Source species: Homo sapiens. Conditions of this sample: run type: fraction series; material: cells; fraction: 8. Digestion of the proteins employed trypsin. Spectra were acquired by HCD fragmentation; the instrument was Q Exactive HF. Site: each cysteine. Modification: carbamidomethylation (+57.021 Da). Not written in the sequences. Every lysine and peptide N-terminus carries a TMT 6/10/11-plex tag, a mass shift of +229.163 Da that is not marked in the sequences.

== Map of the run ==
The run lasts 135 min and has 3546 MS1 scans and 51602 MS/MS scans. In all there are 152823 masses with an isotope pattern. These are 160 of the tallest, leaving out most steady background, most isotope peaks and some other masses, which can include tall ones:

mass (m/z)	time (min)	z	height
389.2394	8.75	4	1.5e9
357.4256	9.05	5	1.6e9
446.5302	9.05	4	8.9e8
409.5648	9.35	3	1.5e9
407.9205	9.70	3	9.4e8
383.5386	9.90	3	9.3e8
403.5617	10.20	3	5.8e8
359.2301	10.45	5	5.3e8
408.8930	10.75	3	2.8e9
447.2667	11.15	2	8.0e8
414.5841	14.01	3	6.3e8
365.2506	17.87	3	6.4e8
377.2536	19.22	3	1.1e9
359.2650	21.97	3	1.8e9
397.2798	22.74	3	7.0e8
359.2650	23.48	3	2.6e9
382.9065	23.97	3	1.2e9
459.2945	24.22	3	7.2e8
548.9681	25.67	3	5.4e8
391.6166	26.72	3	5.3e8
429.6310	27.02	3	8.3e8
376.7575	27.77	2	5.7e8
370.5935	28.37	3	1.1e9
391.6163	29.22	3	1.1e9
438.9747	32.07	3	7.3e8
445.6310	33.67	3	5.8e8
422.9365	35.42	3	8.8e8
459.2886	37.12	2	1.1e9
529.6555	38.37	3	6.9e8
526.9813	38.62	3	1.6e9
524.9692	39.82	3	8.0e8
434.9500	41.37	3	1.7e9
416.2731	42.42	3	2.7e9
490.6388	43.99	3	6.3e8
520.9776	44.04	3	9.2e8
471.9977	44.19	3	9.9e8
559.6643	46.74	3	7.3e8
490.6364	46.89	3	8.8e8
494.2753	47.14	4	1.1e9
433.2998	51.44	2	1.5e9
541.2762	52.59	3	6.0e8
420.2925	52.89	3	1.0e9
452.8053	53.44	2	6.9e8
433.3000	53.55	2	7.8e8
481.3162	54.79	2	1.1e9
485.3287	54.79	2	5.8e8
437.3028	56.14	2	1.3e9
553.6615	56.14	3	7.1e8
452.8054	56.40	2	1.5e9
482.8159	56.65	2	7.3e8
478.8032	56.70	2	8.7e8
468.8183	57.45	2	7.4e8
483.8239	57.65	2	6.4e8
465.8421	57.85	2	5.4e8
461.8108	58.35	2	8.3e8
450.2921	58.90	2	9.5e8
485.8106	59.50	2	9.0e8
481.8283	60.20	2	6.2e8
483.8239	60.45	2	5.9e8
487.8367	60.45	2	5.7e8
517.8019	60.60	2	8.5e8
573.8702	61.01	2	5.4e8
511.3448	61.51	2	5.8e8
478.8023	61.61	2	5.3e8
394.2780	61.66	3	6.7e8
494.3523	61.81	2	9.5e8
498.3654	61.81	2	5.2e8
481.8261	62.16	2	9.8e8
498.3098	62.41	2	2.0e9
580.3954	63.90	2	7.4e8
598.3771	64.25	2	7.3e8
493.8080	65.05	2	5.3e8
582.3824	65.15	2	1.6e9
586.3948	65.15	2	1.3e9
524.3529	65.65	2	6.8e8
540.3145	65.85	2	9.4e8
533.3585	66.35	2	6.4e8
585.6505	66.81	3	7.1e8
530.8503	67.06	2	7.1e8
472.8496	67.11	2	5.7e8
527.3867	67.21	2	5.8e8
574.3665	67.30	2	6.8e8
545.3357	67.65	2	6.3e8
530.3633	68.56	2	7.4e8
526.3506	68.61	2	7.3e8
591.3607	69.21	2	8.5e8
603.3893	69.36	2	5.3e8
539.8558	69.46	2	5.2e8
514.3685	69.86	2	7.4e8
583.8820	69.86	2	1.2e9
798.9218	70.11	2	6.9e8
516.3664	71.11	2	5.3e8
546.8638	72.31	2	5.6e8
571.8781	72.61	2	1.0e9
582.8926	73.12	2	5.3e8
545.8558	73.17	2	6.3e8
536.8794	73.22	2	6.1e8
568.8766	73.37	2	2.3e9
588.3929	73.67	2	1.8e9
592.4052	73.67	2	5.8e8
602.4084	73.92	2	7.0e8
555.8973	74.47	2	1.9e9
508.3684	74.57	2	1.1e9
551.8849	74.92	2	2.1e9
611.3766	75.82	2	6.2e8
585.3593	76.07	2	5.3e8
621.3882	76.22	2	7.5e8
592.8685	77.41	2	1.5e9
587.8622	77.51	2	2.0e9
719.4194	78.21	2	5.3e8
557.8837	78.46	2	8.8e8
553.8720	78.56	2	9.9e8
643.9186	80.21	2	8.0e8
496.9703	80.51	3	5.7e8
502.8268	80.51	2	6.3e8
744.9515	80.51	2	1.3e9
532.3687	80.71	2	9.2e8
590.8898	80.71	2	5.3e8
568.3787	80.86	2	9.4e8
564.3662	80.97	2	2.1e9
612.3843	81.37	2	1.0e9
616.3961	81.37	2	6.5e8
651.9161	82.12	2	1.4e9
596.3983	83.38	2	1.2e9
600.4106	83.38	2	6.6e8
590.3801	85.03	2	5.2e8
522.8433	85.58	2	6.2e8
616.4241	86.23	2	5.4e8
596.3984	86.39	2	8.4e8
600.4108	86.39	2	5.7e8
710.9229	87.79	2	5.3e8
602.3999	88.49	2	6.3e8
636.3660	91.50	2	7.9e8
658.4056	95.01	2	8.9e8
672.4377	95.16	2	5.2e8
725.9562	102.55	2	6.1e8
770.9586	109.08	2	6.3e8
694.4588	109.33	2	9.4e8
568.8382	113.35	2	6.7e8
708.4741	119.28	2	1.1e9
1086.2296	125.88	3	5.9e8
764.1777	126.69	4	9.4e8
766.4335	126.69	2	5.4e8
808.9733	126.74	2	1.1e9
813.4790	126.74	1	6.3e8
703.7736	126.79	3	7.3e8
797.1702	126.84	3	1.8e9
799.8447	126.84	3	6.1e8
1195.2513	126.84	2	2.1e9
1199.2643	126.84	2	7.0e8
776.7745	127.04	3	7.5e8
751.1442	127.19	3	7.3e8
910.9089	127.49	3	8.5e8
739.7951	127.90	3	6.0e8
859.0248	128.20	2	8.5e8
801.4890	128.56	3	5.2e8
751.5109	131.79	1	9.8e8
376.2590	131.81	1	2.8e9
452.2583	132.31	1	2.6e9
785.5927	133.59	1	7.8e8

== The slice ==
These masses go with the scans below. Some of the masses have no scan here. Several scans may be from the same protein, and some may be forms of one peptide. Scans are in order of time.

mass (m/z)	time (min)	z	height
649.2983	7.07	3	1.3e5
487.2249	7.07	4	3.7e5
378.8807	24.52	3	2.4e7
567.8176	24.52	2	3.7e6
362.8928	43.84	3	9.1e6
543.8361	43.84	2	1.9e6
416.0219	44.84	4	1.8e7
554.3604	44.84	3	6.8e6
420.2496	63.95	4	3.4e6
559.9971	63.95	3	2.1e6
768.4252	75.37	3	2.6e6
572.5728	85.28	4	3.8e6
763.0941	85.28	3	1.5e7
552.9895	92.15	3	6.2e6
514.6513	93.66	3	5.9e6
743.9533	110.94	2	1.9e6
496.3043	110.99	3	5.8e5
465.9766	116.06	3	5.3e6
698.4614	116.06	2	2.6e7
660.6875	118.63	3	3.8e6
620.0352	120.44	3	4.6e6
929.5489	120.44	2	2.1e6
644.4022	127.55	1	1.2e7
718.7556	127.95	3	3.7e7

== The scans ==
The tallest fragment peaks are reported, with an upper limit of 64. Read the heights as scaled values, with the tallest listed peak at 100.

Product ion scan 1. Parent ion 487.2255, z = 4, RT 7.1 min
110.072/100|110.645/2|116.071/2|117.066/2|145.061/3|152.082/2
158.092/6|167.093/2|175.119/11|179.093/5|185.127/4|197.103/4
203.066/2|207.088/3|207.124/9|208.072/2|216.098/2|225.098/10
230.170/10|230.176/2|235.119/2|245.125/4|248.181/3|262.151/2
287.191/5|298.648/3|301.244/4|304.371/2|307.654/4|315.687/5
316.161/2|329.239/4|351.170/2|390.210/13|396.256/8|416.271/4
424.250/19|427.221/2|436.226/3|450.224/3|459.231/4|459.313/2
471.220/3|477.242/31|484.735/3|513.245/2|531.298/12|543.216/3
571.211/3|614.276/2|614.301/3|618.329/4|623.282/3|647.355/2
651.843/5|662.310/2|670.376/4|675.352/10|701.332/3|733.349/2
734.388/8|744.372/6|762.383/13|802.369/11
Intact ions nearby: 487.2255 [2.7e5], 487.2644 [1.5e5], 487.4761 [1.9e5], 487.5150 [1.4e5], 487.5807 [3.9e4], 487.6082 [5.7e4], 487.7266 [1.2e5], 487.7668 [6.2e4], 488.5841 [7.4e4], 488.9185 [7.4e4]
Match: VSDSGSHSGSDSHSGASR
ID confidence: 0.99
Source protein: AP-4 complex accessory subunit Tepsin (TEPSIN, Q96N21)
Annotated peaks: 110.072 [imm(H)]; 117.066 [int SG-CO]; 145.061 [int SG]; 158.092 [y1-NH3]; 175.119 [y1]; 197.103 [int SH-CO]; 203.066 [int SD]; 207.088 [int SH-H2O]; 216.098 [int SGA]; 225.098 [int SH]; 230.170 [cleaved tag]; 245.125 [y2-NH3]; 262.151 [y2]; 298.648 [y6-H2O(2+)]; 301.244 [a1]; 307.654 [y6(2+)]; 316.161 [y3-NH3]; 329.239 [b1]; 351.170 [y7(2+)]; 390.210 [y4]; 416.271 [b2]; 450.224 [b7(2+)]; 459.231 [y5-H2O]; 477.242 [y5]; 484.735 [b8-H2O(2+)]; 513.245 [b9-H2O(2+)]; 531.298 [b3]; 614.276 [b11-H2O(2+)]; 614.301 [y6]; 618.329 [b4]; 623.282 [b11(2+)]; 647.355 [a5]; 675.352 [b5]; 701.332 [y7]; 734.388 [a6]; 744.372 [b6-H2O]; 762.383 [b6]

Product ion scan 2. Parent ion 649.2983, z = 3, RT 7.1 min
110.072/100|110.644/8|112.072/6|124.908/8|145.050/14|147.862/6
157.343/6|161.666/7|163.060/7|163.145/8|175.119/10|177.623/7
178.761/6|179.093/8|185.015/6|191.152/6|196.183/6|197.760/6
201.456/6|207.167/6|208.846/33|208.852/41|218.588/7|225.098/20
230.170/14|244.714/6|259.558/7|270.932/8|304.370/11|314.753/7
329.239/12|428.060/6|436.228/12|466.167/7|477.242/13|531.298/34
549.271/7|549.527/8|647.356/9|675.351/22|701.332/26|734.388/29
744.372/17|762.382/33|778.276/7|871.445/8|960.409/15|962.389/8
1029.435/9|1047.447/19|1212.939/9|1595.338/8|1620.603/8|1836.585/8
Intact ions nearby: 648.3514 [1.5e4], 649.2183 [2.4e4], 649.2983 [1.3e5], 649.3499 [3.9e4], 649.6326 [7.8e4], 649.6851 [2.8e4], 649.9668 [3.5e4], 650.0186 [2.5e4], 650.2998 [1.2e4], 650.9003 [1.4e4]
The same neutral mass as scan 1, in a different charge state and at about the same time. Recurring here: that scan's b1, b3, b5, b6, y1, y5 and y7.
Match: VSDSGSHSGSDSHSGASR
ID confidence: 0.99
Source protein: AP-4 complex accessory subunit Tepsin (TEPSIN, Q96N21)
Annotated peaks: 110.072 [imm(H)]; 175.119 [y1]; 225.098 [int SH]; 230.170 [cleaved tag]; 329.239 [b1]; 477.242 [y5]; 531.298 [b3]; 647.356 [a5]; 675.351 [b5]; 701.332 [y7]; 734.388 [a6]; 744.372 [b6-H2O]; 762.382 [b6]; 960.409 [y10]; 1029.435 [y11-H2O]; 1047.447 [y11]

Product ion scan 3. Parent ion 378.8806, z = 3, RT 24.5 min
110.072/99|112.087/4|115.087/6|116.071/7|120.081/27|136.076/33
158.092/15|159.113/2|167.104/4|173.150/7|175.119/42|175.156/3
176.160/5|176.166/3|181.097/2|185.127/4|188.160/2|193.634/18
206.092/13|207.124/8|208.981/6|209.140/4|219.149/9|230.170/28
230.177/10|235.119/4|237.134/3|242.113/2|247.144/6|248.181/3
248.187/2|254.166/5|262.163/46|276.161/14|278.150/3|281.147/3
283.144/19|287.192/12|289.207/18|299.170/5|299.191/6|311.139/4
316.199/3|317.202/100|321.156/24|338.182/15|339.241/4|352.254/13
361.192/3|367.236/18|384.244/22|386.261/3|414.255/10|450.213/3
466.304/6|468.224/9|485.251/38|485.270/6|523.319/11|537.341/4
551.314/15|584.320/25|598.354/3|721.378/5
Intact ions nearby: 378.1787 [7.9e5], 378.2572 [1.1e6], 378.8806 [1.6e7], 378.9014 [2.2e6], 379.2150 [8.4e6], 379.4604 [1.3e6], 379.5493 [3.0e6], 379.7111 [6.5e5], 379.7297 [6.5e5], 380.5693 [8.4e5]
Match: SPHVFYR
ID confidence: 0.99
Source protein: Ubiquitin carboxyl-terminal hydrolase 9X (USP9X, Q93008)
Annotated peaks: 110.072 [imm(H)]; 112.087 [imm(R-NH3)]; 120.081 [imm(F)]; 136.076 [imm(Y)]; 158.092 [y1-NH3]; 175.119 [y1]; 207.124 [int PH-CO]; 209.140 [int HV-CO]; 219.149 [int VF-CO]; 230.170 [cleaved tag]; 235.119 [int PH]; 237.134 [int HV]; 247.144 [int VF]; 276.161 [b3(2+)]; 283.144 [int FY-CO]; 289.207 [a1]; 311.139 [int FY]; 317.202 [b1]; 321.156 [y2-NH3]; 338.182 [y2]; 361.192 [y5(2+)]; 386.261 [a2]; 414.255 [b2]; 468.224 [y3-NH3]; 485.251 [y3]; 523.319 [a3]; 551.314 [b3]; 584.320 [y4]; 721.378 [y5]

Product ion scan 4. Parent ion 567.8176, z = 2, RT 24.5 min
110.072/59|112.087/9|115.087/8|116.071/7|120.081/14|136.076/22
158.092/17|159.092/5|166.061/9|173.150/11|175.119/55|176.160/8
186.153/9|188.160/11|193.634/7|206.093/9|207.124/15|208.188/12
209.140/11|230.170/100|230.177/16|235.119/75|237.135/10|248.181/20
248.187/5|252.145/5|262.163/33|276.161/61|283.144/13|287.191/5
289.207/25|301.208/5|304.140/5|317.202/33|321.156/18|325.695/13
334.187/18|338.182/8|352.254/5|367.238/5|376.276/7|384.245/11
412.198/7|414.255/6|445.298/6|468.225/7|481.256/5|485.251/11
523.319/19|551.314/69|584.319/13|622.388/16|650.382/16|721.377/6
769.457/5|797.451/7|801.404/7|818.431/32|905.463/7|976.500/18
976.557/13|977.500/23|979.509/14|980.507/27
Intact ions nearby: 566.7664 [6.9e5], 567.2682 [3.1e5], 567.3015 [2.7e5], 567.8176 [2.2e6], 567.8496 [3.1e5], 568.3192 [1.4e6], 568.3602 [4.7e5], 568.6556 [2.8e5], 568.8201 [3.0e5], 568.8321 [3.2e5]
Same neutral mass as scan 3, in a different charge state and at about the same time. Shared peaks include that scan's b1, b2, b3, y1, y2, y3, y4 and y5.
Match: SPHVFYR
ID confidence: 0.99
Source protein: Ubiquitin carboxyl-terminal hydrolase 9X (USP9X, Q93008)
Annotated peaks: 110.072 [imm(H)]; 112.087 [imm(R-NH3)]; 120.081 [imm(F)]; 136.076 [imm(Y)]; 158.092 [y1-NH3]; 175.119 [y1]; 207.124 [int PH-CO]; 209.140 [int HV-CO]; 230.170 [cleaved tag]; 235.119 [int PH]; 237.135 [int HV]; 289.207 [a1]; 317.202 [b1]; 321.156 [y2-NH3]; 325.695 [b4(2+)]; 334.187 [int PHV]; 338.182 [y2]; 414.255 [b2]; 468.225 [y3-NH3]; 481.256 [int PHVF]; 485.251 [y3]; 523.319 [a3]; 551.314 [b3]; 584.319 [y4]; 622.388 [a4]; 650.382 [b4]; 721.377 [y5]; 769.457 [a5]; 797.451 [b5]; 801.404 [y6-NH3]; 818.431 [y6]

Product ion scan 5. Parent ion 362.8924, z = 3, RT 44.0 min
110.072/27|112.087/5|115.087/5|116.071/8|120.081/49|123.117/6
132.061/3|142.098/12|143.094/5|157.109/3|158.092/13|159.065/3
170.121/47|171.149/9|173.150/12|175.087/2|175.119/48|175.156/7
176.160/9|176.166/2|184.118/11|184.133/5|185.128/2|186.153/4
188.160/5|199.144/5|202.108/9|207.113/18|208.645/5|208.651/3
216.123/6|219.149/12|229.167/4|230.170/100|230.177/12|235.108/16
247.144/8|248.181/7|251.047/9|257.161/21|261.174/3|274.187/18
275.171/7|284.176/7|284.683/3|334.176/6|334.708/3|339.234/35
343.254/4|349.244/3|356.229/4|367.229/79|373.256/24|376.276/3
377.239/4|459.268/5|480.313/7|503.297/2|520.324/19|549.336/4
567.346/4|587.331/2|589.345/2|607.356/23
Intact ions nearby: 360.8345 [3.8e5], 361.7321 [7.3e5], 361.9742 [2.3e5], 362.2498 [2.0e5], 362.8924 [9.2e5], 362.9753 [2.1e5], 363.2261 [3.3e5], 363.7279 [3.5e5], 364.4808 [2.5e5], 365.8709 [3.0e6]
Match: HLSFVVR
ID confidence: 0.99
Source protein: Ubiquitin carboxyl-terminal hydrolase 9X (USP9X, Q93008)
Annotated peaks: 110.072 [imm(H)]; 112.087 [imm(R-NH3)]; 120.081 [imm(F)]; 157.109 [y1-H2O]; 158.092 [y1-NH3]; 171.149 [int VV-CO]; 175.119 [y1]; 184.118 [b1(2+)]; 199.144 [int VV]; 207.113 [int SF-CO]; 219.149 [int FV-CO]; 230.170 [cleaved tag]; 235.108 [int SF]; 247.144 [int FV]; 257.161 [y2-NH3]; 274.187 [y2]; 275.171 [b3-H2O(2+)]; 284.176 [b3(2+)]; 334.176 [int SFV]; 339.234 [a1]; 356.229 [y3-NH3]; 367.229 [b1]; 373.256 [y3]; 480.313 [b2]; 503.297 [y4-NH3]; 520.324 [y4]; 549.336 [b3-H2O]; 567.346 [b3]; 589.345 [y5-H2O]; 607.356 [y5]

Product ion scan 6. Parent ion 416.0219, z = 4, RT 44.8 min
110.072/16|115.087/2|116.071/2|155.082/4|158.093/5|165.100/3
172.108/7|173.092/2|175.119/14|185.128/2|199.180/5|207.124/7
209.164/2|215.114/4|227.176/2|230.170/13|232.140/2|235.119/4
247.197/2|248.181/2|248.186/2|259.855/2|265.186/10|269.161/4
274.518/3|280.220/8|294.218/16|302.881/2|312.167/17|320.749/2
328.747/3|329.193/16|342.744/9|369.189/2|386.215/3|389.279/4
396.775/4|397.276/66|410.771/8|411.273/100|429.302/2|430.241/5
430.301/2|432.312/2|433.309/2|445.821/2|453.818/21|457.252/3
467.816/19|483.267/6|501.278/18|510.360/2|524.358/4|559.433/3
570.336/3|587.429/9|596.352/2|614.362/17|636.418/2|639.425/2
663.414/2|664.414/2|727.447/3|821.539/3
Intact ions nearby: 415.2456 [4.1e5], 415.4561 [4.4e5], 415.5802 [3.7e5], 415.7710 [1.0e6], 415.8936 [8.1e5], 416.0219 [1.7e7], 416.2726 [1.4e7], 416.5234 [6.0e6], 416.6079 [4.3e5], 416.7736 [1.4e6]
Match: KPHIIIATPGR
ID confidence: 0.99
Source protein: Probable ATP-dependent RNA helicase DDX47 (DDX47, Q9H0S4)
Annotated peaks: 110.072 [imm(H)]; 155.082 [int PG]; 158.093 [y1-NH3]; 165.100 [y3(2+)]; 173.092 [int AT]; 175.119 [y1]; 185.128 [int IA]; 199.180 [int II-CO]; 207.124 [int PH-CO]; 215.114 [y2-NH3]; 227.176 [int II]; 230.170 [cleaved tag]; 232.140 [y2]; 235.119 [int PH]; 274.518 [b3(3+)]; 294.218 [b1(2+)]; 312.167 [y3-NH3]; 329.193 [y3]; 342.744 [b2(2+)]; 411.273 [b3(2+)]; 430.241 [y4]; 467.816 [b4(2+)]; 483.267 [y5-H2O]; 501.278 [y5]; 524.358 [b5(2+)]; 559.433 [a1]; 587.429 [b1]; 596.352 [y6-H2O]; 614.362 [y6]; 727.447 [y7]; 821.539 [b3]

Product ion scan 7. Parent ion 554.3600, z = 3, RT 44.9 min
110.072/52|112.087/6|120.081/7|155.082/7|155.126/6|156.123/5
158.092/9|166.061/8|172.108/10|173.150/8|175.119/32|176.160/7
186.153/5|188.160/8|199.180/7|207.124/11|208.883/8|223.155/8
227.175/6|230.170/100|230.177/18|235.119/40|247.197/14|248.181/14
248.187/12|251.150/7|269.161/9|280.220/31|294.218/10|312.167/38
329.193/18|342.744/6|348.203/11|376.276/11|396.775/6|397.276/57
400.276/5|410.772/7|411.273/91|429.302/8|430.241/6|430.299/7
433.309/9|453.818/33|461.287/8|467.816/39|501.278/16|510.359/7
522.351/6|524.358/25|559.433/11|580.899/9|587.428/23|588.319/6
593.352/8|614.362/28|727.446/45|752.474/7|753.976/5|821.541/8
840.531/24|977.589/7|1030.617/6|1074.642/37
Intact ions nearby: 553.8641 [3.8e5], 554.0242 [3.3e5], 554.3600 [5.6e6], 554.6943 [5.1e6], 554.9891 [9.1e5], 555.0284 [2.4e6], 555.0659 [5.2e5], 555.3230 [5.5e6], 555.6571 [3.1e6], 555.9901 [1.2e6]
Same neutral mass as scan 6, in a different charge state and at about the same time. The peaks in common include scan 6's b4(2+), b5(2+), y1, y3, y4, y5, y6 and y7.
Match: KPHIIIATPGR
ID confidence: 0.99
Source protein: Probable ATP-dependent RNA helicase DDX47 (DDX47, Q9H0S4)
Annotated peaks: 110.072 [imm(H)]; 112.087 [imm(R-NH3)]; 155.082 [int PG]; 158.092 [y1-NH3]; 175.119 [y1]; 199.180 [int II-CO]; 207.124 [int PH-CO]; 223.155 [int HI-CO]; 227.175 [int II]; 230.170 [cleaved tag]; 235.119 [int PH]; 251.150 [int HI]; 294.218 [b1(2+)]; 312.167 [y3-NH3]; 329.193 [y3]; 342.744 [b2(2+)]; 348.203 [int PHI]; 411.273 [b3(2+)]; 430.241 [y4]; 461.287 [int PHII]; 467.816 [b4(2+)]; 501.278 [y5]; 524.358 [b5(2+)]; 559.433 [a1]; 580.899 [b6(2+)]; 587.428 [b1]; 614.362 [y6]; 727.446 [y7]; 821.541 [b3]; 840.531 [y8]; 977.589 [y9]; 1074.642 [y10]

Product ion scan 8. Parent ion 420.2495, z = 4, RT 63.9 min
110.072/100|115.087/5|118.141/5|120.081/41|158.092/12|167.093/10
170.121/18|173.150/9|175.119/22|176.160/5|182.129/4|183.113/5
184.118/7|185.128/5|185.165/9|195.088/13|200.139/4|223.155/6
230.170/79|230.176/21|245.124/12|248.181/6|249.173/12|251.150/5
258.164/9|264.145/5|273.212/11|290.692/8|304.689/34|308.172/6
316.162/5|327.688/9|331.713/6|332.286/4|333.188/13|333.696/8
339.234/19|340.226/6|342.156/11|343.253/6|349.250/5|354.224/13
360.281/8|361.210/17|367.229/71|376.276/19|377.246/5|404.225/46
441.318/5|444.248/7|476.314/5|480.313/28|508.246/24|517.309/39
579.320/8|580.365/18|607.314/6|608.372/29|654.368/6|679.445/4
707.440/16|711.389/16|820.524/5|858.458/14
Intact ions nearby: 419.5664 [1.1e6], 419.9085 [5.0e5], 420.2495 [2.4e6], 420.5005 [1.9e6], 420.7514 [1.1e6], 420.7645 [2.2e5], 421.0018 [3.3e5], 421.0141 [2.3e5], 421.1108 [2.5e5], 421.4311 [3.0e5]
Match: HLQVIFGHLAASR
ID confidence: 0.99
Source protein: Ubiquitin carboxyl-terminal hydrolase 9X (USP9X, Q93008)
Annotated peaks: 110.072 [imm(H)]; 120.081 [imm(F)]; 158.092 [y1-NH3]; 167.093 [int GH-CO]; 175.119 [y1]; 184.118 [b1(2+)]; 185.128 [int LA]; 195.088 [int GH]; 223.155 [int HL-CO]; 230.170 [cleaved tag]; 245.124 [y2-NH3]; 251.150 [int HL]; 304.689 [b3(2+)]; 308.172 [int GHL]; 316.162 [y3-NH3]; 327.688 [y6(2+)]; 333.188 [y3]; 339.234 [a1]; 342.156 [int FGH]; 354.224 [b4(2+)]; 367.229 [b1]; 404.225 [y4]; 480.313 [b2]; 517.309 [y5]; 608.372 [b3]; 654.368 [y6]; 679.445 [a4]; 707.440 [b4]; 711.389 [y7]; 820.524 [b5]; 858.458 [y8]

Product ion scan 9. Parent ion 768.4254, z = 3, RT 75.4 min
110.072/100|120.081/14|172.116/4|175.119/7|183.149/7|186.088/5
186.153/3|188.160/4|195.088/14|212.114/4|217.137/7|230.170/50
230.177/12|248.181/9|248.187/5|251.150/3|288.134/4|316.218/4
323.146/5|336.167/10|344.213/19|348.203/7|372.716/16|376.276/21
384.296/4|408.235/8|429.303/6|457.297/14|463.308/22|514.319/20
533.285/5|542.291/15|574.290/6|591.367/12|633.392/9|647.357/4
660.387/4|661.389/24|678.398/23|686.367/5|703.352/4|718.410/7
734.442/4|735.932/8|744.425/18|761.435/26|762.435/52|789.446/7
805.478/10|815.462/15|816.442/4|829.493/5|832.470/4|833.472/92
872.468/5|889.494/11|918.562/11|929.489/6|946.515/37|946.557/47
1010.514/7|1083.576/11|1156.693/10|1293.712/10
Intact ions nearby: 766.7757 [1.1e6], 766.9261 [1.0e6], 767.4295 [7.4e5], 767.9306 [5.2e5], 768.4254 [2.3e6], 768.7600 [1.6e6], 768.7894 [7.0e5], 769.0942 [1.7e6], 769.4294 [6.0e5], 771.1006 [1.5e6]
Match: NLGFTAIPLHGQM[Oxidation]SQSK
ID confidence: 0.99
Source protein: Probable ATP-dependent RNA helicase DDX47 (DDX47, Q9H0S4)
Annotated peaks: 110.072 [imm(H)]; 120.081 [imm(F)]; 186.088 [int GQ]; 195.088 [int HG]; 230.170 [cleaved tag]; 251.150 [int LH]; 316.218 [a1]; 323.146 [int HGQ]; 344.213 [b1]; 348.203 [int PLH]; 376.276 [y1]; 429.303 [a2]; 457.297 [b2]; 463.308 [y2]; 514.319 [b3]; 533.285 [int PLHGQ]; 542.291 [y8-CH4SO(2+)]; 574.290 [y8(2+)]; 591.367 [y3]; 633.392 [a4]; 660.387 [y4-H2O]; 661.389 [b4]; 678.398 [y4]; 734.442 [a5]; 744.425 [b5-H2O]; 761.435 [y5-CH4SO]; 762.435 [b5]; 805.478 [a6]; 815.462 [b6-H2O]; 816.442 [b6-NH3]; 833.472 [b6]; 889.494 [y6-CH4SO]; 918.562 [a7]; 946.515 [y7-CH4SO]; 946.557 [b7]; 1010.514 [y7]; 1083.576 [y8-CH4SO]; 1156.693 [b9]; 1293.712 [y10-CH4SO]

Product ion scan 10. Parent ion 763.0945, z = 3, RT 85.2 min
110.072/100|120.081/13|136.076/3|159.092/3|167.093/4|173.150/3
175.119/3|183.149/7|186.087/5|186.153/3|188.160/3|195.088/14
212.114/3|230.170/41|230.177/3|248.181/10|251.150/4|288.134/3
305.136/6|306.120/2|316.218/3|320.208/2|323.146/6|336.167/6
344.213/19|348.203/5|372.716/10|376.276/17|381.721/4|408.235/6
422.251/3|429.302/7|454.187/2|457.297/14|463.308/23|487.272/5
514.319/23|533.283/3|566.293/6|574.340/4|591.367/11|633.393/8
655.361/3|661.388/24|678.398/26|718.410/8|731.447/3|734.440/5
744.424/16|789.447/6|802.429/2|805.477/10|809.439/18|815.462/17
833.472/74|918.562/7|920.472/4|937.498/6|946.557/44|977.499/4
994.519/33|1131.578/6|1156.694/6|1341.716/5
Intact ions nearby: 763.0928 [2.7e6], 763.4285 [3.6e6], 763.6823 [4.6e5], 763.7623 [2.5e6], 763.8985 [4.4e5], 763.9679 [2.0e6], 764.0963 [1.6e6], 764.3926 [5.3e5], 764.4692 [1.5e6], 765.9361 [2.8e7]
Compared with scan 9, this peptide measures about 15.99 Da lighter. Shared peaks include that scan's b4, b6, b7, b9, y1, y2, y3 and y4. Shifted by that mass, divided by the ion's charge: that scan's y7 to 994.519, y8(2+) to 566.293.
Match: NLGFTAIPLHGQMSQSK
ID confidence: 0.99
Source protein: Probable ATP-dependent RNA helicase DDX47 (DDX47, Q9H0S4)
Annotated peaks: 110.072 [imm(H)]; 120.081 [imm(F)]; 167.093 [int HG-CO]; 186.087 [int GQ]; 195.088 [int HG]; 230.170 [cleaved tag]; 251.150 [int LH]; 316.218 [a1]; 323.146 [int HGQ]; 344.213 [b1]; 348.203 [int PLH]; 376.276 [y1]; 429.302 [a2]; 454.187 [int HGQM]; 457.297 [b2]; 463.308 [y2]; 514.319 [b3]; 533.283 [int PLHGQ]; 566.293 [y8(2+)]; 574.340 [y3-NH3]; 591.367 [y3]; 633.393 [a4]; 661.388 [b4]; 678.398 [y4]; 744.424 [b5-H2O]; 805.477 [a6]; 809.439 [y5]; 815.462 [b6-H2O]; 833.472 [b6]; 918.562 [a7]; 920.472 [y6-NH3]; 937.498 [y6]; 946.557 [b7]; 977.499 [y7-NH3]; 994.519 [y7]; 1131.578 [y8]; 1156.694 [b9]; 1341.716 [y10]

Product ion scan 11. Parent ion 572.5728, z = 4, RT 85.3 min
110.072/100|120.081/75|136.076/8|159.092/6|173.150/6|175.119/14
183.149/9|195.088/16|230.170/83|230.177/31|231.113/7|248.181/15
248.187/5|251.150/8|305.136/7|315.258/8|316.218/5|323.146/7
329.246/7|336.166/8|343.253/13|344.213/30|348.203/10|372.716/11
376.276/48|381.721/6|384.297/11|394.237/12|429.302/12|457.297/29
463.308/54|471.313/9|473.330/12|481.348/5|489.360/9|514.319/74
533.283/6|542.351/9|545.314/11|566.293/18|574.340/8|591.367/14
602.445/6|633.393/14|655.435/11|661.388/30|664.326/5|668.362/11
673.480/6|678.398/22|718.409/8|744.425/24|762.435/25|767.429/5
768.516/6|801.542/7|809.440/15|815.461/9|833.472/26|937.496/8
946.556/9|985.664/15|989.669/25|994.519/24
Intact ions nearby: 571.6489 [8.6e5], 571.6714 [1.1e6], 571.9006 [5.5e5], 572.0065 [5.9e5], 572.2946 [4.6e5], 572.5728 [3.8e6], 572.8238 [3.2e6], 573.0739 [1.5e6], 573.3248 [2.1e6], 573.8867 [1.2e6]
Same neutral mass as scan 10, in a different charge state and at about the same time. Recurring here: that scan's y1, y2, y3, y4, y5, y6, y7 and y8(2+).
Match: NLGFTAIPLHGQMSQSK
ID confidence: 0.99
Source protein: Probable ATP-dependent RNA helicase DDX47 (DDX47, Q9H0S4)
Annotated peaks: 110.072 [imm(H)]; 120.081 [imm(F)]; 195.088 [int HG]; 230.170 [cleaved tag]; 251.150 [int LH]; 316.218 [a1]; 323.146 [int HGQ]; 344.213 [b1]; 348.203 [int PLH]; 376.276 [y1]; 429.302 [a2]; 457.297 [b2]; 463.308 [y2]; 514.319 [b3]; 533.283 [int PLHGQ]; 566.293 [y8(2+)]; 574.340 [y3-NH3]; 591.367 [y3]; 633.393 [a4]; 661.388 [b4]; 664.326 [int PLHGQM]; 678.398 [y4]; 744.425 [b5-H2O]; 762.435 [b5]; 809.440 [y5]; 815.461 [b6-H2O]; 833.472 [b6]; 937.496 [y6]; 946.556 [b7]; 994.519 [y7]

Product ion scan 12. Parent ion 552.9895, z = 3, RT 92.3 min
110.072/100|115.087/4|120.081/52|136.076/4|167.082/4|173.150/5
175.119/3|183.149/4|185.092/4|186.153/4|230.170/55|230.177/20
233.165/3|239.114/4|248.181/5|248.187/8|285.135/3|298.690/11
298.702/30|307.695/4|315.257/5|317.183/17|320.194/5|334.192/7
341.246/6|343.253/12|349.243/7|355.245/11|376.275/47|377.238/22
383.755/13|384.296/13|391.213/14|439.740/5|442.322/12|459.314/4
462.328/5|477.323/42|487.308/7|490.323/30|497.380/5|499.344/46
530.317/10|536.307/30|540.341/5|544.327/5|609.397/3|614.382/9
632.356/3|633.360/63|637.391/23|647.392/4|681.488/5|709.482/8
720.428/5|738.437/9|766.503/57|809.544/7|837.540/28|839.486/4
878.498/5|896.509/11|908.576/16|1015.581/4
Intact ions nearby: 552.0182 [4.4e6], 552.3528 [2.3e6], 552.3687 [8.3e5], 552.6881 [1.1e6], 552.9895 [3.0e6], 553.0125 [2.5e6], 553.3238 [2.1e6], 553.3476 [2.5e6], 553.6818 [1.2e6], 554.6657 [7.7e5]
Match: FLFTTGFHTK
ID confidence: 0.99
Source protein: Ubiquitin carboxyl-terminal hydrolase 9X (USP9X, Q93008) (or a close relative)
Annotated peaks: 110.072 [imm(H)]; 120.081 [imm(F)]; 230.170 [cleaved tag]; 239.114 [int HT]; 285.135 [int FH]; 298.690 [y3-H2O(2+)]; 307.695 [y3(2+)]; 349.243 [a1]; 376.275 [y1]; 377.238 [b1]; 459.314 [y2-H2O]; 462.328 [a2]; 477.323 [y2]; 490.323 [b2]; 609.397 [a3]; 614.382 [y3]; 632.356 [y9-NH3(2+)]; 637.391 [b3]; 720.428 [b4-H2O]; 738.437 [b4]; 839.486 [b5]; 878.498 [b6-H2O]; 896.509 [b6]

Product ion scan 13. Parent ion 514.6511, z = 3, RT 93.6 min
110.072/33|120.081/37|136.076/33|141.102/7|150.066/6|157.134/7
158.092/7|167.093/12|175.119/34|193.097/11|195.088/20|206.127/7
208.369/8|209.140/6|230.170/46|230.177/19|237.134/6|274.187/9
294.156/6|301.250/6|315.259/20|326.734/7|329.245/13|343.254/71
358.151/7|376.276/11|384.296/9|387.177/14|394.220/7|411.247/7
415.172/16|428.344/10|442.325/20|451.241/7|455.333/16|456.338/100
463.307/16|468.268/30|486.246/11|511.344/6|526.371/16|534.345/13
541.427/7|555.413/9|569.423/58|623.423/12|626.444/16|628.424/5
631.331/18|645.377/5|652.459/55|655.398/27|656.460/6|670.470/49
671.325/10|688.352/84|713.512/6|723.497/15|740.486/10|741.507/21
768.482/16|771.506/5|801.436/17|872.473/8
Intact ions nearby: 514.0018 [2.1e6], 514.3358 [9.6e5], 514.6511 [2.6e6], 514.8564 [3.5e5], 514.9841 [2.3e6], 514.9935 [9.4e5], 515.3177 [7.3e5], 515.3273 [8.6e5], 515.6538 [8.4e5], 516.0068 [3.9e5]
Match: LLLTAIGYGHVR
ID confidence: 0.99
Source protein: Ubiquitin carboxyl-terminal hydrolase 9X (USP9X, Q93008) (or a close relative)
Annotated peaks: 110.072 [imm(H)]; 136.076 [imm(Y)]; 158.092 [y1-NH3]; 167.093 [int GH-CO]; 175.119 [y1]; 195.088 [int GH]; 206.127 [y3(2+)]; 209.140 [int HV-CO]; 230.170 [cleaved tag]; 237.134 [int HV]; 274.187 [y2]; 294.156 [int GHV]; 315.259 [a1]; 343.254 [b1]; 358.151 [int YGH]; 394.220 [y3-NH3]; 411.247 [y3]; 415.172 [int GYGH]; 428.344 [a2]; 451.241 [y4-NH3]; 456.338 [b2]; 468.268 [y4]; 541.427 [a3]; 569.423 [b3]; 631.331 [y5]; 652.459 [b4-H2O]; 670.470 [b4]; 671.325 [y6-NH3]; 688.352 [y6]; 713.512 [a5]; 723.497 [b5-H2O]; 741.507 [b5]; 801.436 [y7]; 872.473 [y8]

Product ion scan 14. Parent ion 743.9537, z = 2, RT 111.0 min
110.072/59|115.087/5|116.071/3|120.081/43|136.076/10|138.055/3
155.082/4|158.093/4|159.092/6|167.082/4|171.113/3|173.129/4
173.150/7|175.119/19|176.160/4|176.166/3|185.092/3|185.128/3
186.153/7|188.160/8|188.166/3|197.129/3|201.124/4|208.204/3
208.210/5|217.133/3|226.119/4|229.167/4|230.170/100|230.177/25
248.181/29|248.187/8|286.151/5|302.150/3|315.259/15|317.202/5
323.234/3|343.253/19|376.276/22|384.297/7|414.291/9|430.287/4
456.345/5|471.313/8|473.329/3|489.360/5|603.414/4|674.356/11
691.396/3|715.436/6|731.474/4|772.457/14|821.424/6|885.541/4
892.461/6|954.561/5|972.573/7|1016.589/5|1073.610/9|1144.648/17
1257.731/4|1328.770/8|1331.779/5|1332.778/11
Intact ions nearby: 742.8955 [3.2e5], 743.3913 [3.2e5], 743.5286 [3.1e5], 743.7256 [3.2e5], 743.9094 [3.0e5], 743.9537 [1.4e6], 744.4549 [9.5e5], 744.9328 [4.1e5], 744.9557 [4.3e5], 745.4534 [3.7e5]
Match: IAGPFGLSLVQR
ID confidence: 0.99
Source protein: 1-acylglycerol-3-phosphate O-acyltransferase ABHD5 (ABHD5, Q8WTS1)
Annotated peaks: 120.081 [imm(F)]; 158.093 [y1-NH3]; 175.119 [y1]; 226.119 [int AGP]; 230.170 [cleaved tag]; 286.151 [y2-NH3]; 302.150 [int GPF]; 315.259 [a1]; 343.253 [b1]; 414.291 [b2]; 471.313 [b3]; 715.436 [b5]; 772.457 [b6]; 885.541 [b7]; 954.561 [b8-H2O]; 972.573 [b8]; 1016.589 [y9]; 1073.610 [y10]; 1144.648 [y11]

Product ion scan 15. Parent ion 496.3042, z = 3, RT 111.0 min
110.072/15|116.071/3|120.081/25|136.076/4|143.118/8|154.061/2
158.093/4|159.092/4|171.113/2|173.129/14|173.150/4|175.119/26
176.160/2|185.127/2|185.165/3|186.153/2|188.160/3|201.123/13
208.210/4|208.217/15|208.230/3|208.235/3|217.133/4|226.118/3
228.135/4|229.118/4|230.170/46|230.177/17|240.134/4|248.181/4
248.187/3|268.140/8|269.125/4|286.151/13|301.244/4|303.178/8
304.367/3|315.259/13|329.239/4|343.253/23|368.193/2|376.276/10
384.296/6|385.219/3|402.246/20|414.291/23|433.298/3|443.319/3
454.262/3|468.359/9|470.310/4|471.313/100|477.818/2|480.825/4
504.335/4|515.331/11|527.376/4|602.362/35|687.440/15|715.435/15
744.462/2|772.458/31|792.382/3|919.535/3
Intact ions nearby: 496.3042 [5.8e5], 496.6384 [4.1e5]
The same neutral mass as scan 14, in a different charge state and at about the same time. The peaks in common include scan 14's b1, b2, b3, b5, b6 and y1.
Match: IAGPFGLSLVQR
ID confidence: 0.99
Source protein: 1-acylglycerol-3-phosphate O-acyltransferase ABHD5 (ABHD5, Q8WTS1)
Annotated peaks: 120.081 [imm(F)]; 143.118 [int GL-CO]; 158.093 [y1-NH3]; 171.113 [int GL]; 173.129 [int LS-CO]; 175.119 [y1]; 201.123 [int LS]; 226.118 [int AGP]; 228.135 [int VQ]; 230.170 [cleaved tag]; 286.151 [y2-NH3]; 303.178 [y2]; 315.259 [a1]; 343.253 [b1]; 385.219 [y3-NH3]; 402.246 [y3]; 414.291 [b2]; 443.319 [a3]; 471.313 [b3]; 515.331 [y4]; 602.362 [y5]; 687.440 [a5]; 715.435 [b5]; 744.462 [a6]; 772.458 [b6]; 919.535 [y8]

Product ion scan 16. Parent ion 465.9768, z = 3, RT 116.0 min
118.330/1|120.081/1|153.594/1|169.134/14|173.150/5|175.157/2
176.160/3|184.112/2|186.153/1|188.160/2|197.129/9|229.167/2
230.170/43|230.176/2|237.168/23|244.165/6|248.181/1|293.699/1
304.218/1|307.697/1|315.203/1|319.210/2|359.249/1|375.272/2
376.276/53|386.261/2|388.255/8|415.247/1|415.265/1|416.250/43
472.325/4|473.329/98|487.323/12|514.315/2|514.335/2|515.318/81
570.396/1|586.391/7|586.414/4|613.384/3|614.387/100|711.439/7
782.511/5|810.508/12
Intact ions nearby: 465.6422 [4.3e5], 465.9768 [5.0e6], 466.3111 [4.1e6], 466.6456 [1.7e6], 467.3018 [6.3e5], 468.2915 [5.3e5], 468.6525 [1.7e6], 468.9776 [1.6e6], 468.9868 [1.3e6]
Match: WVVPVLPK
ID confidence: 0.99
Source protein: Ubiquitin carboxyl-terminal hydrolase 9X (USP9X, Q93008) (or a close relative)
Annotated peaks: 169.134 [int VP-CO]; 197.129 [int VP]; 230.170 [cleaved tag]; 237.168 [y2(2+)]; 359.249 [y1-NH3]; 376.276 [y1]; 388.255 [a1]; 416.250 [b1]; 473.329 [y2]; 487.323 [a2]; 515.318 [b2]; 586.391 [a3]; 586.414 [y3]; 614.387 [b3]; 711.439 [b4]; 782.511 [a5]; 810.508 [b5]

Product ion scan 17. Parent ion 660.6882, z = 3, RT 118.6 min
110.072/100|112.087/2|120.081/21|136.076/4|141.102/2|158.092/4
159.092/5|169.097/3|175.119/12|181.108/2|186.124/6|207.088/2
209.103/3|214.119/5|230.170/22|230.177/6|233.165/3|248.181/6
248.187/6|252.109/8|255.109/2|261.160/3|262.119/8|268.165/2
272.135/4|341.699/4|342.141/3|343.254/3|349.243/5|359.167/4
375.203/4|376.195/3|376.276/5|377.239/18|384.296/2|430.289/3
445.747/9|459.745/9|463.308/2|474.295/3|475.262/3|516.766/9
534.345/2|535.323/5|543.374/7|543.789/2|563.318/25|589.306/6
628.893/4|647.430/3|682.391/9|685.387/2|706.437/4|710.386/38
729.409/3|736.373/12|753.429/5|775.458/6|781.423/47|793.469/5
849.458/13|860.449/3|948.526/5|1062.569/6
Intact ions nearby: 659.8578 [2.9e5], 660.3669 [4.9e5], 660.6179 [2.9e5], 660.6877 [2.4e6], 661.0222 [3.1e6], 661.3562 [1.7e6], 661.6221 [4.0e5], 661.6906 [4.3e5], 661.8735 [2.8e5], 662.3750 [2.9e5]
Match: FWFAHNVLFNVSNR
ID confidence: 0.99
Source protein: Ubiquitin carboxyl-terminal hydrolase 9X (USP9X, Q93008)
Annotated peaks: 110.072 [imm(H)]; 112.087 [imm(R-NH3)]; 120.081 [imm(F)]; 158.092 [y1-NH3]; 159.092 [imm(W)]; 175.119 [y1]; 181.108 [int AH-CO]; 186.124 [int NV-CO]; 209.103 [int AH]; 214.119 [int NV]; 230.170 [cleaved tag]; 233.165 [int LF-CO]; 252.109 [int HN]; 261.160 [int LF]; 262.119 [int FN]; 272.135 [y2-NH3]; 349.243 [a1]; 359.167 [y3-NH3]; 375.203 [int LFN]; 376.195 [y3]; 377.239 [b1]; 459.745 [b5(2+)]; 475.262 [y4]; 516.766 [b6(2+)]; 535.323 [a2]; 563.318 [b2]; 589.306 [y5]; 682.391 [a3]; 710.386 [b3]; 736.373 [y6]; 753.429 [a4]; 781.423 [b4]; 849.458 [y7]; 948.526 [y8]; 1062.569 [y9]

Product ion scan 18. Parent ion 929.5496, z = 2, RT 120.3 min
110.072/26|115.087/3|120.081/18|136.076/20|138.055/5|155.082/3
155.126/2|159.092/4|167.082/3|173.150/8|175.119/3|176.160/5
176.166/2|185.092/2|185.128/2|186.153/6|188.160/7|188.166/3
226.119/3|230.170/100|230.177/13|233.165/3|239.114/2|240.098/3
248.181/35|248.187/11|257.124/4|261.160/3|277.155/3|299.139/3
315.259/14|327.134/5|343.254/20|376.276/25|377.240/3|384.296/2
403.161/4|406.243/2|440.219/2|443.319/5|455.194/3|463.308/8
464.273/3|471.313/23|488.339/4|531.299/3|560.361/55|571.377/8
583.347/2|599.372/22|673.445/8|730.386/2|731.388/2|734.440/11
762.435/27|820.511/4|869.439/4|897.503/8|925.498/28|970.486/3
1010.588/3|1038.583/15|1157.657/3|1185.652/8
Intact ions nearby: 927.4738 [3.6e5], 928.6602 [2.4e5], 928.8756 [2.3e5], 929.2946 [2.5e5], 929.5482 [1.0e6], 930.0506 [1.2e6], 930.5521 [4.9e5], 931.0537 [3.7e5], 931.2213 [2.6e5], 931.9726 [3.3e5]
Match: LQQYYIFIPSK
ID confidence: 0.99
Source protein: Probable ATP-dependent RNA helicase DDX47 (DDX47, Q9H0S4)
Annotated peaks: 120.081 [imm(F)]; 136.076 [imm(Y)]; 167.082 [int PS-H2O]; 185.092 [int PS]; 230.170 [cleaved tag]; 233.165 [int IF-CO]; 257.124 [int QQ]; 261.160 [int IF]; 277.155 [int YI]; 299.139 [int YY-CO]; 315.259 [a1]; 327.134 [int YY]; 343.254 [b1]; 376.276 [y1]; 440.219 [int YYI]; 443.319 [a2]; 455.194 [int QYY]; 463.308 [y2]; 471.313 [b2]; 560.361 [y3]; 571.377 [a3]; 599.372 [b3]; 673.445 [y4]; 734.440 [a4]; 762.435 [b4]; 820.511 [y5]; 897.503 [a5]; 925.498 [b5]; 1010.588 [a6]; 1038.583 [b6]; 1157.657 [a7]; 1185.652 [b7]

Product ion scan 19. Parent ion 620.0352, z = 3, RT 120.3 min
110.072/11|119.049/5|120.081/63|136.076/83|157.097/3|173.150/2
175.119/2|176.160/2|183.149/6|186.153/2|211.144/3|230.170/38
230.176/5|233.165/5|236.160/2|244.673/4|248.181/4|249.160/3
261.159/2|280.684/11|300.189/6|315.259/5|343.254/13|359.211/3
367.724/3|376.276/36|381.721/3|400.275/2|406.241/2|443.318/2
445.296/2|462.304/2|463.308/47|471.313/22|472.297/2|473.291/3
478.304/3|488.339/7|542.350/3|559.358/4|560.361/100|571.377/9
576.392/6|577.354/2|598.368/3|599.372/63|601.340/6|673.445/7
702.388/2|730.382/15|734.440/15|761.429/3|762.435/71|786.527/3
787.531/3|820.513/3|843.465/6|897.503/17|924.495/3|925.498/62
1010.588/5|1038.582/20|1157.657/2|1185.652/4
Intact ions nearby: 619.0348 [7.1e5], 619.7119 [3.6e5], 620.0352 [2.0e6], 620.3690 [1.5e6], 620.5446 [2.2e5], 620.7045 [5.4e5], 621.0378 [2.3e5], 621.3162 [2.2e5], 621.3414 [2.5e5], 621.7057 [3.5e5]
The same neutral mass as scan 18, at another charge and at about the same time. The peaks in common include scan 18's b5, b6, b7, y1, y2, y3, y4 and y5.
Match: LQQYYIFIPSK
ID confidence: 0.99
Source protein: Probable ATP-dependent RNA helicase DDX47 (DDX47, Q9H0S4)
Annotated peaks: 120.081 [imm(F)]; 136.076 [imm(Y)]; 183.149 [int IP-CO]; 211.144 [int IP]; 230.170 [cleaved tag]; 233.165 [int IF-CO]; 261.159 [int IF]; 280.684 [y3(2+)]; 315.259 [a1]; 343.254 [b1]; 376.276 [y1]; 443.318 [a2]; 445.296 [y2-H2O]; 463.308 [y2]; 471.313 [b2]; 542.350 [y3-H2O]; 560.361 [y3]; 571.377 [a3]; 599.372 [b3]; 673.445 [y4]; 734.440 [a4]; 762.435 [b4]; 820.513 [y5]; 897.503 [a5]; 925.498 [b5]; 1010.588 [a6]; 1038.582 [b6]; 1157.657 [a7]; 1185.652 [b7]

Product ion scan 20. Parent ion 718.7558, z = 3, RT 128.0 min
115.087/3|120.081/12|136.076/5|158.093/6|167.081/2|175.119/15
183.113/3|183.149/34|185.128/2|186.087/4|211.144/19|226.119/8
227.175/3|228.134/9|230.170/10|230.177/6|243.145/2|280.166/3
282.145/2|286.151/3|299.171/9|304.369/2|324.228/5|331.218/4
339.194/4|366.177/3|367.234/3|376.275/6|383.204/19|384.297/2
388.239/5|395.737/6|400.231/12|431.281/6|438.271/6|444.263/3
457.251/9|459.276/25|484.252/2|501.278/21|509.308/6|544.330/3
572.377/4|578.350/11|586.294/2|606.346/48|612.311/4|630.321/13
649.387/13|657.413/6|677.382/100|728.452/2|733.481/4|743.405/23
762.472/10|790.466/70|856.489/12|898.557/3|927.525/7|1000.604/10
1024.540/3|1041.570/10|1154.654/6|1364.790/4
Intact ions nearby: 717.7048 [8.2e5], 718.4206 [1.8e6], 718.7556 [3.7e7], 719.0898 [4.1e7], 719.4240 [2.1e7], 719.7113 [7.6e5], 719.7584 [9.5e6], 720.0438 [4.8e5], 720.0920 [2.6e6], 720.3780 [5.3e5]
Match: TGAFALPILNALLETPQR
ID confidence: 0.99
Source protein: Probable ATP-dependent RNA helicase DDX47 (DDX47, Q9H0S4)
Annotated peaks: 120.081 [imm(F)]; 158.093 [y1-NH3]; 175.119 [y1]; 183.149 [int LP-CO]; 185.128 [int AL]; 186.087 [int NA]; 211.144 [int LP]; 226.119 [int PQ]; 227.175 [int IL]; 228.134 [int LN]; 230.170 [cleaved tag]; 286.151 [y2-NH3]; 299.171 [int LNA]; 324.228 [int LPI]; 331.218 [b1]; 383.204 [y3-NH3]; 388.239 [b2]; 400.231 [y3]; 431.281 [a3]; 438.271 [int PILN]; 459.276 [b3]; 484.252 [y4-NH3]; 501.278 [y4]; 509.308 [int PILNA]; 578.350 [a4]; 606.346 [b4]; 612.311 [y5-H2O]; 630.321 [y5]; 649.387 [a5]; 677.382 [b5]; 743.405 [y6]; 762.472 [a6]; 790.466 [b6]; 856.489 [y7]; 927.525 [y8]; 1000.604 [b8]; 1024.540 [y9-NH3]; 1041.570 [y9]; 1154.654 [y10]; 1364.790 [y12]

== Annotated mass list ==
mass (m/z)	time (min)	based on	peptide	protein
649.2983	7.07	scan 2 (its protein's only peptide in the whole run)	VSDSGSHSGSDSHSGASR	TEPSIN (rests on one peptide)
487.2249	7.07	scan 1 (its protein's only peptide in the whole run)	VSDSGSHSGSDSHSGASR	TEPSIN (rests on one peptide)
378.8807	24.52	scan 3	SPHVFYR	USP9X
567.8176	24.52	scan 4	SPHVFYR	USP9X
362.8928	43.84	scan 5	HLSFVVR	USP9X
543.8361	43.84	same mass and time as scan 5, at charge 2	HLSFVVR	USP9X
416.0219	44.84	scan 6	KPHIIIATPGR	DDX47
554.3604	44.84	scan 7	KPHIIIATPGR	DDX47
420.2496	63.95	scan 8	HLQVIFGHLAASR	USP9X
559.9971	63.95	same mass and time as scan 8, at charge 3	HLQVIFGHLAASR	USP9X
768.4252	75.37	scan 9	NLGFTAIPLHGQM[Oxidation]SQSK	DDX47
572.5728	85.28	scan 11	NLGFTAIPLHGQMSQSK	DDX47
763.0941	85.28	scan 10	NLGFTAIPLHGQMSQSK	DDX47
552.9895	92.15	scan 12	FLFTTGFHTK	USP9X (or a close relative)
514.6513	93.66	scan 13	LLLTAIGYGHVR	USP9X (or a close relative)
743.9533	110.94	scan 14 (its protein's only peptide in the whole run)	IAGPFGLSLVQR	ABHD5 (rests on one peptide)
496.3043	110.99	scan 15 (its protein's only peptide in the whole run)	IAGPFGLSLVQR	ABHD5 (rests on one peptide)
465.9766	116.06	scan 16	WVVPVLPK	USP9X (or a close relative)
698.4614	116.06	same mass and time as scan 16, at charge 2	WVVPVLPK	USP9X (or a close relative)
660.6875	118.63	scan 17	FWFAHNVLFNVSNR	USP9X
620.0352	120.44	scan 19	LQQYYIFIPSK	DDX47
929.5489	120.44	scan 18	LQQYYIFIPSK	DDX47
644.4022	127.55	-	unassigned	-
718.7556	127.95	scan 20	TGAFALPILNALLETPQR	DDX47

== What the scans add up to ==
- Scans 3, 4, 5, 8, 12, 13, 16 and 17: 7 peptides of Ubiquitin carboxyl-terminal hydrolase 9X (USP9X, Q93008). These scans cover residues 84-91, 593-599, 885-891, 1157-1168, 1646-1658, 2051-2060 and 2086-2099 of its 2554 residues. 3 of the peptides could also come from a close relative.
- Scans 6, 7, 9, 10, 11, 18, 19 and 20: 4 peptides of Probable ATP-dependent RNA helicase DDX47 (DDX47, Q9H0S4). These scans cover residues 75-92, 142-152, 238-248 and 285-301 of its 455 residues.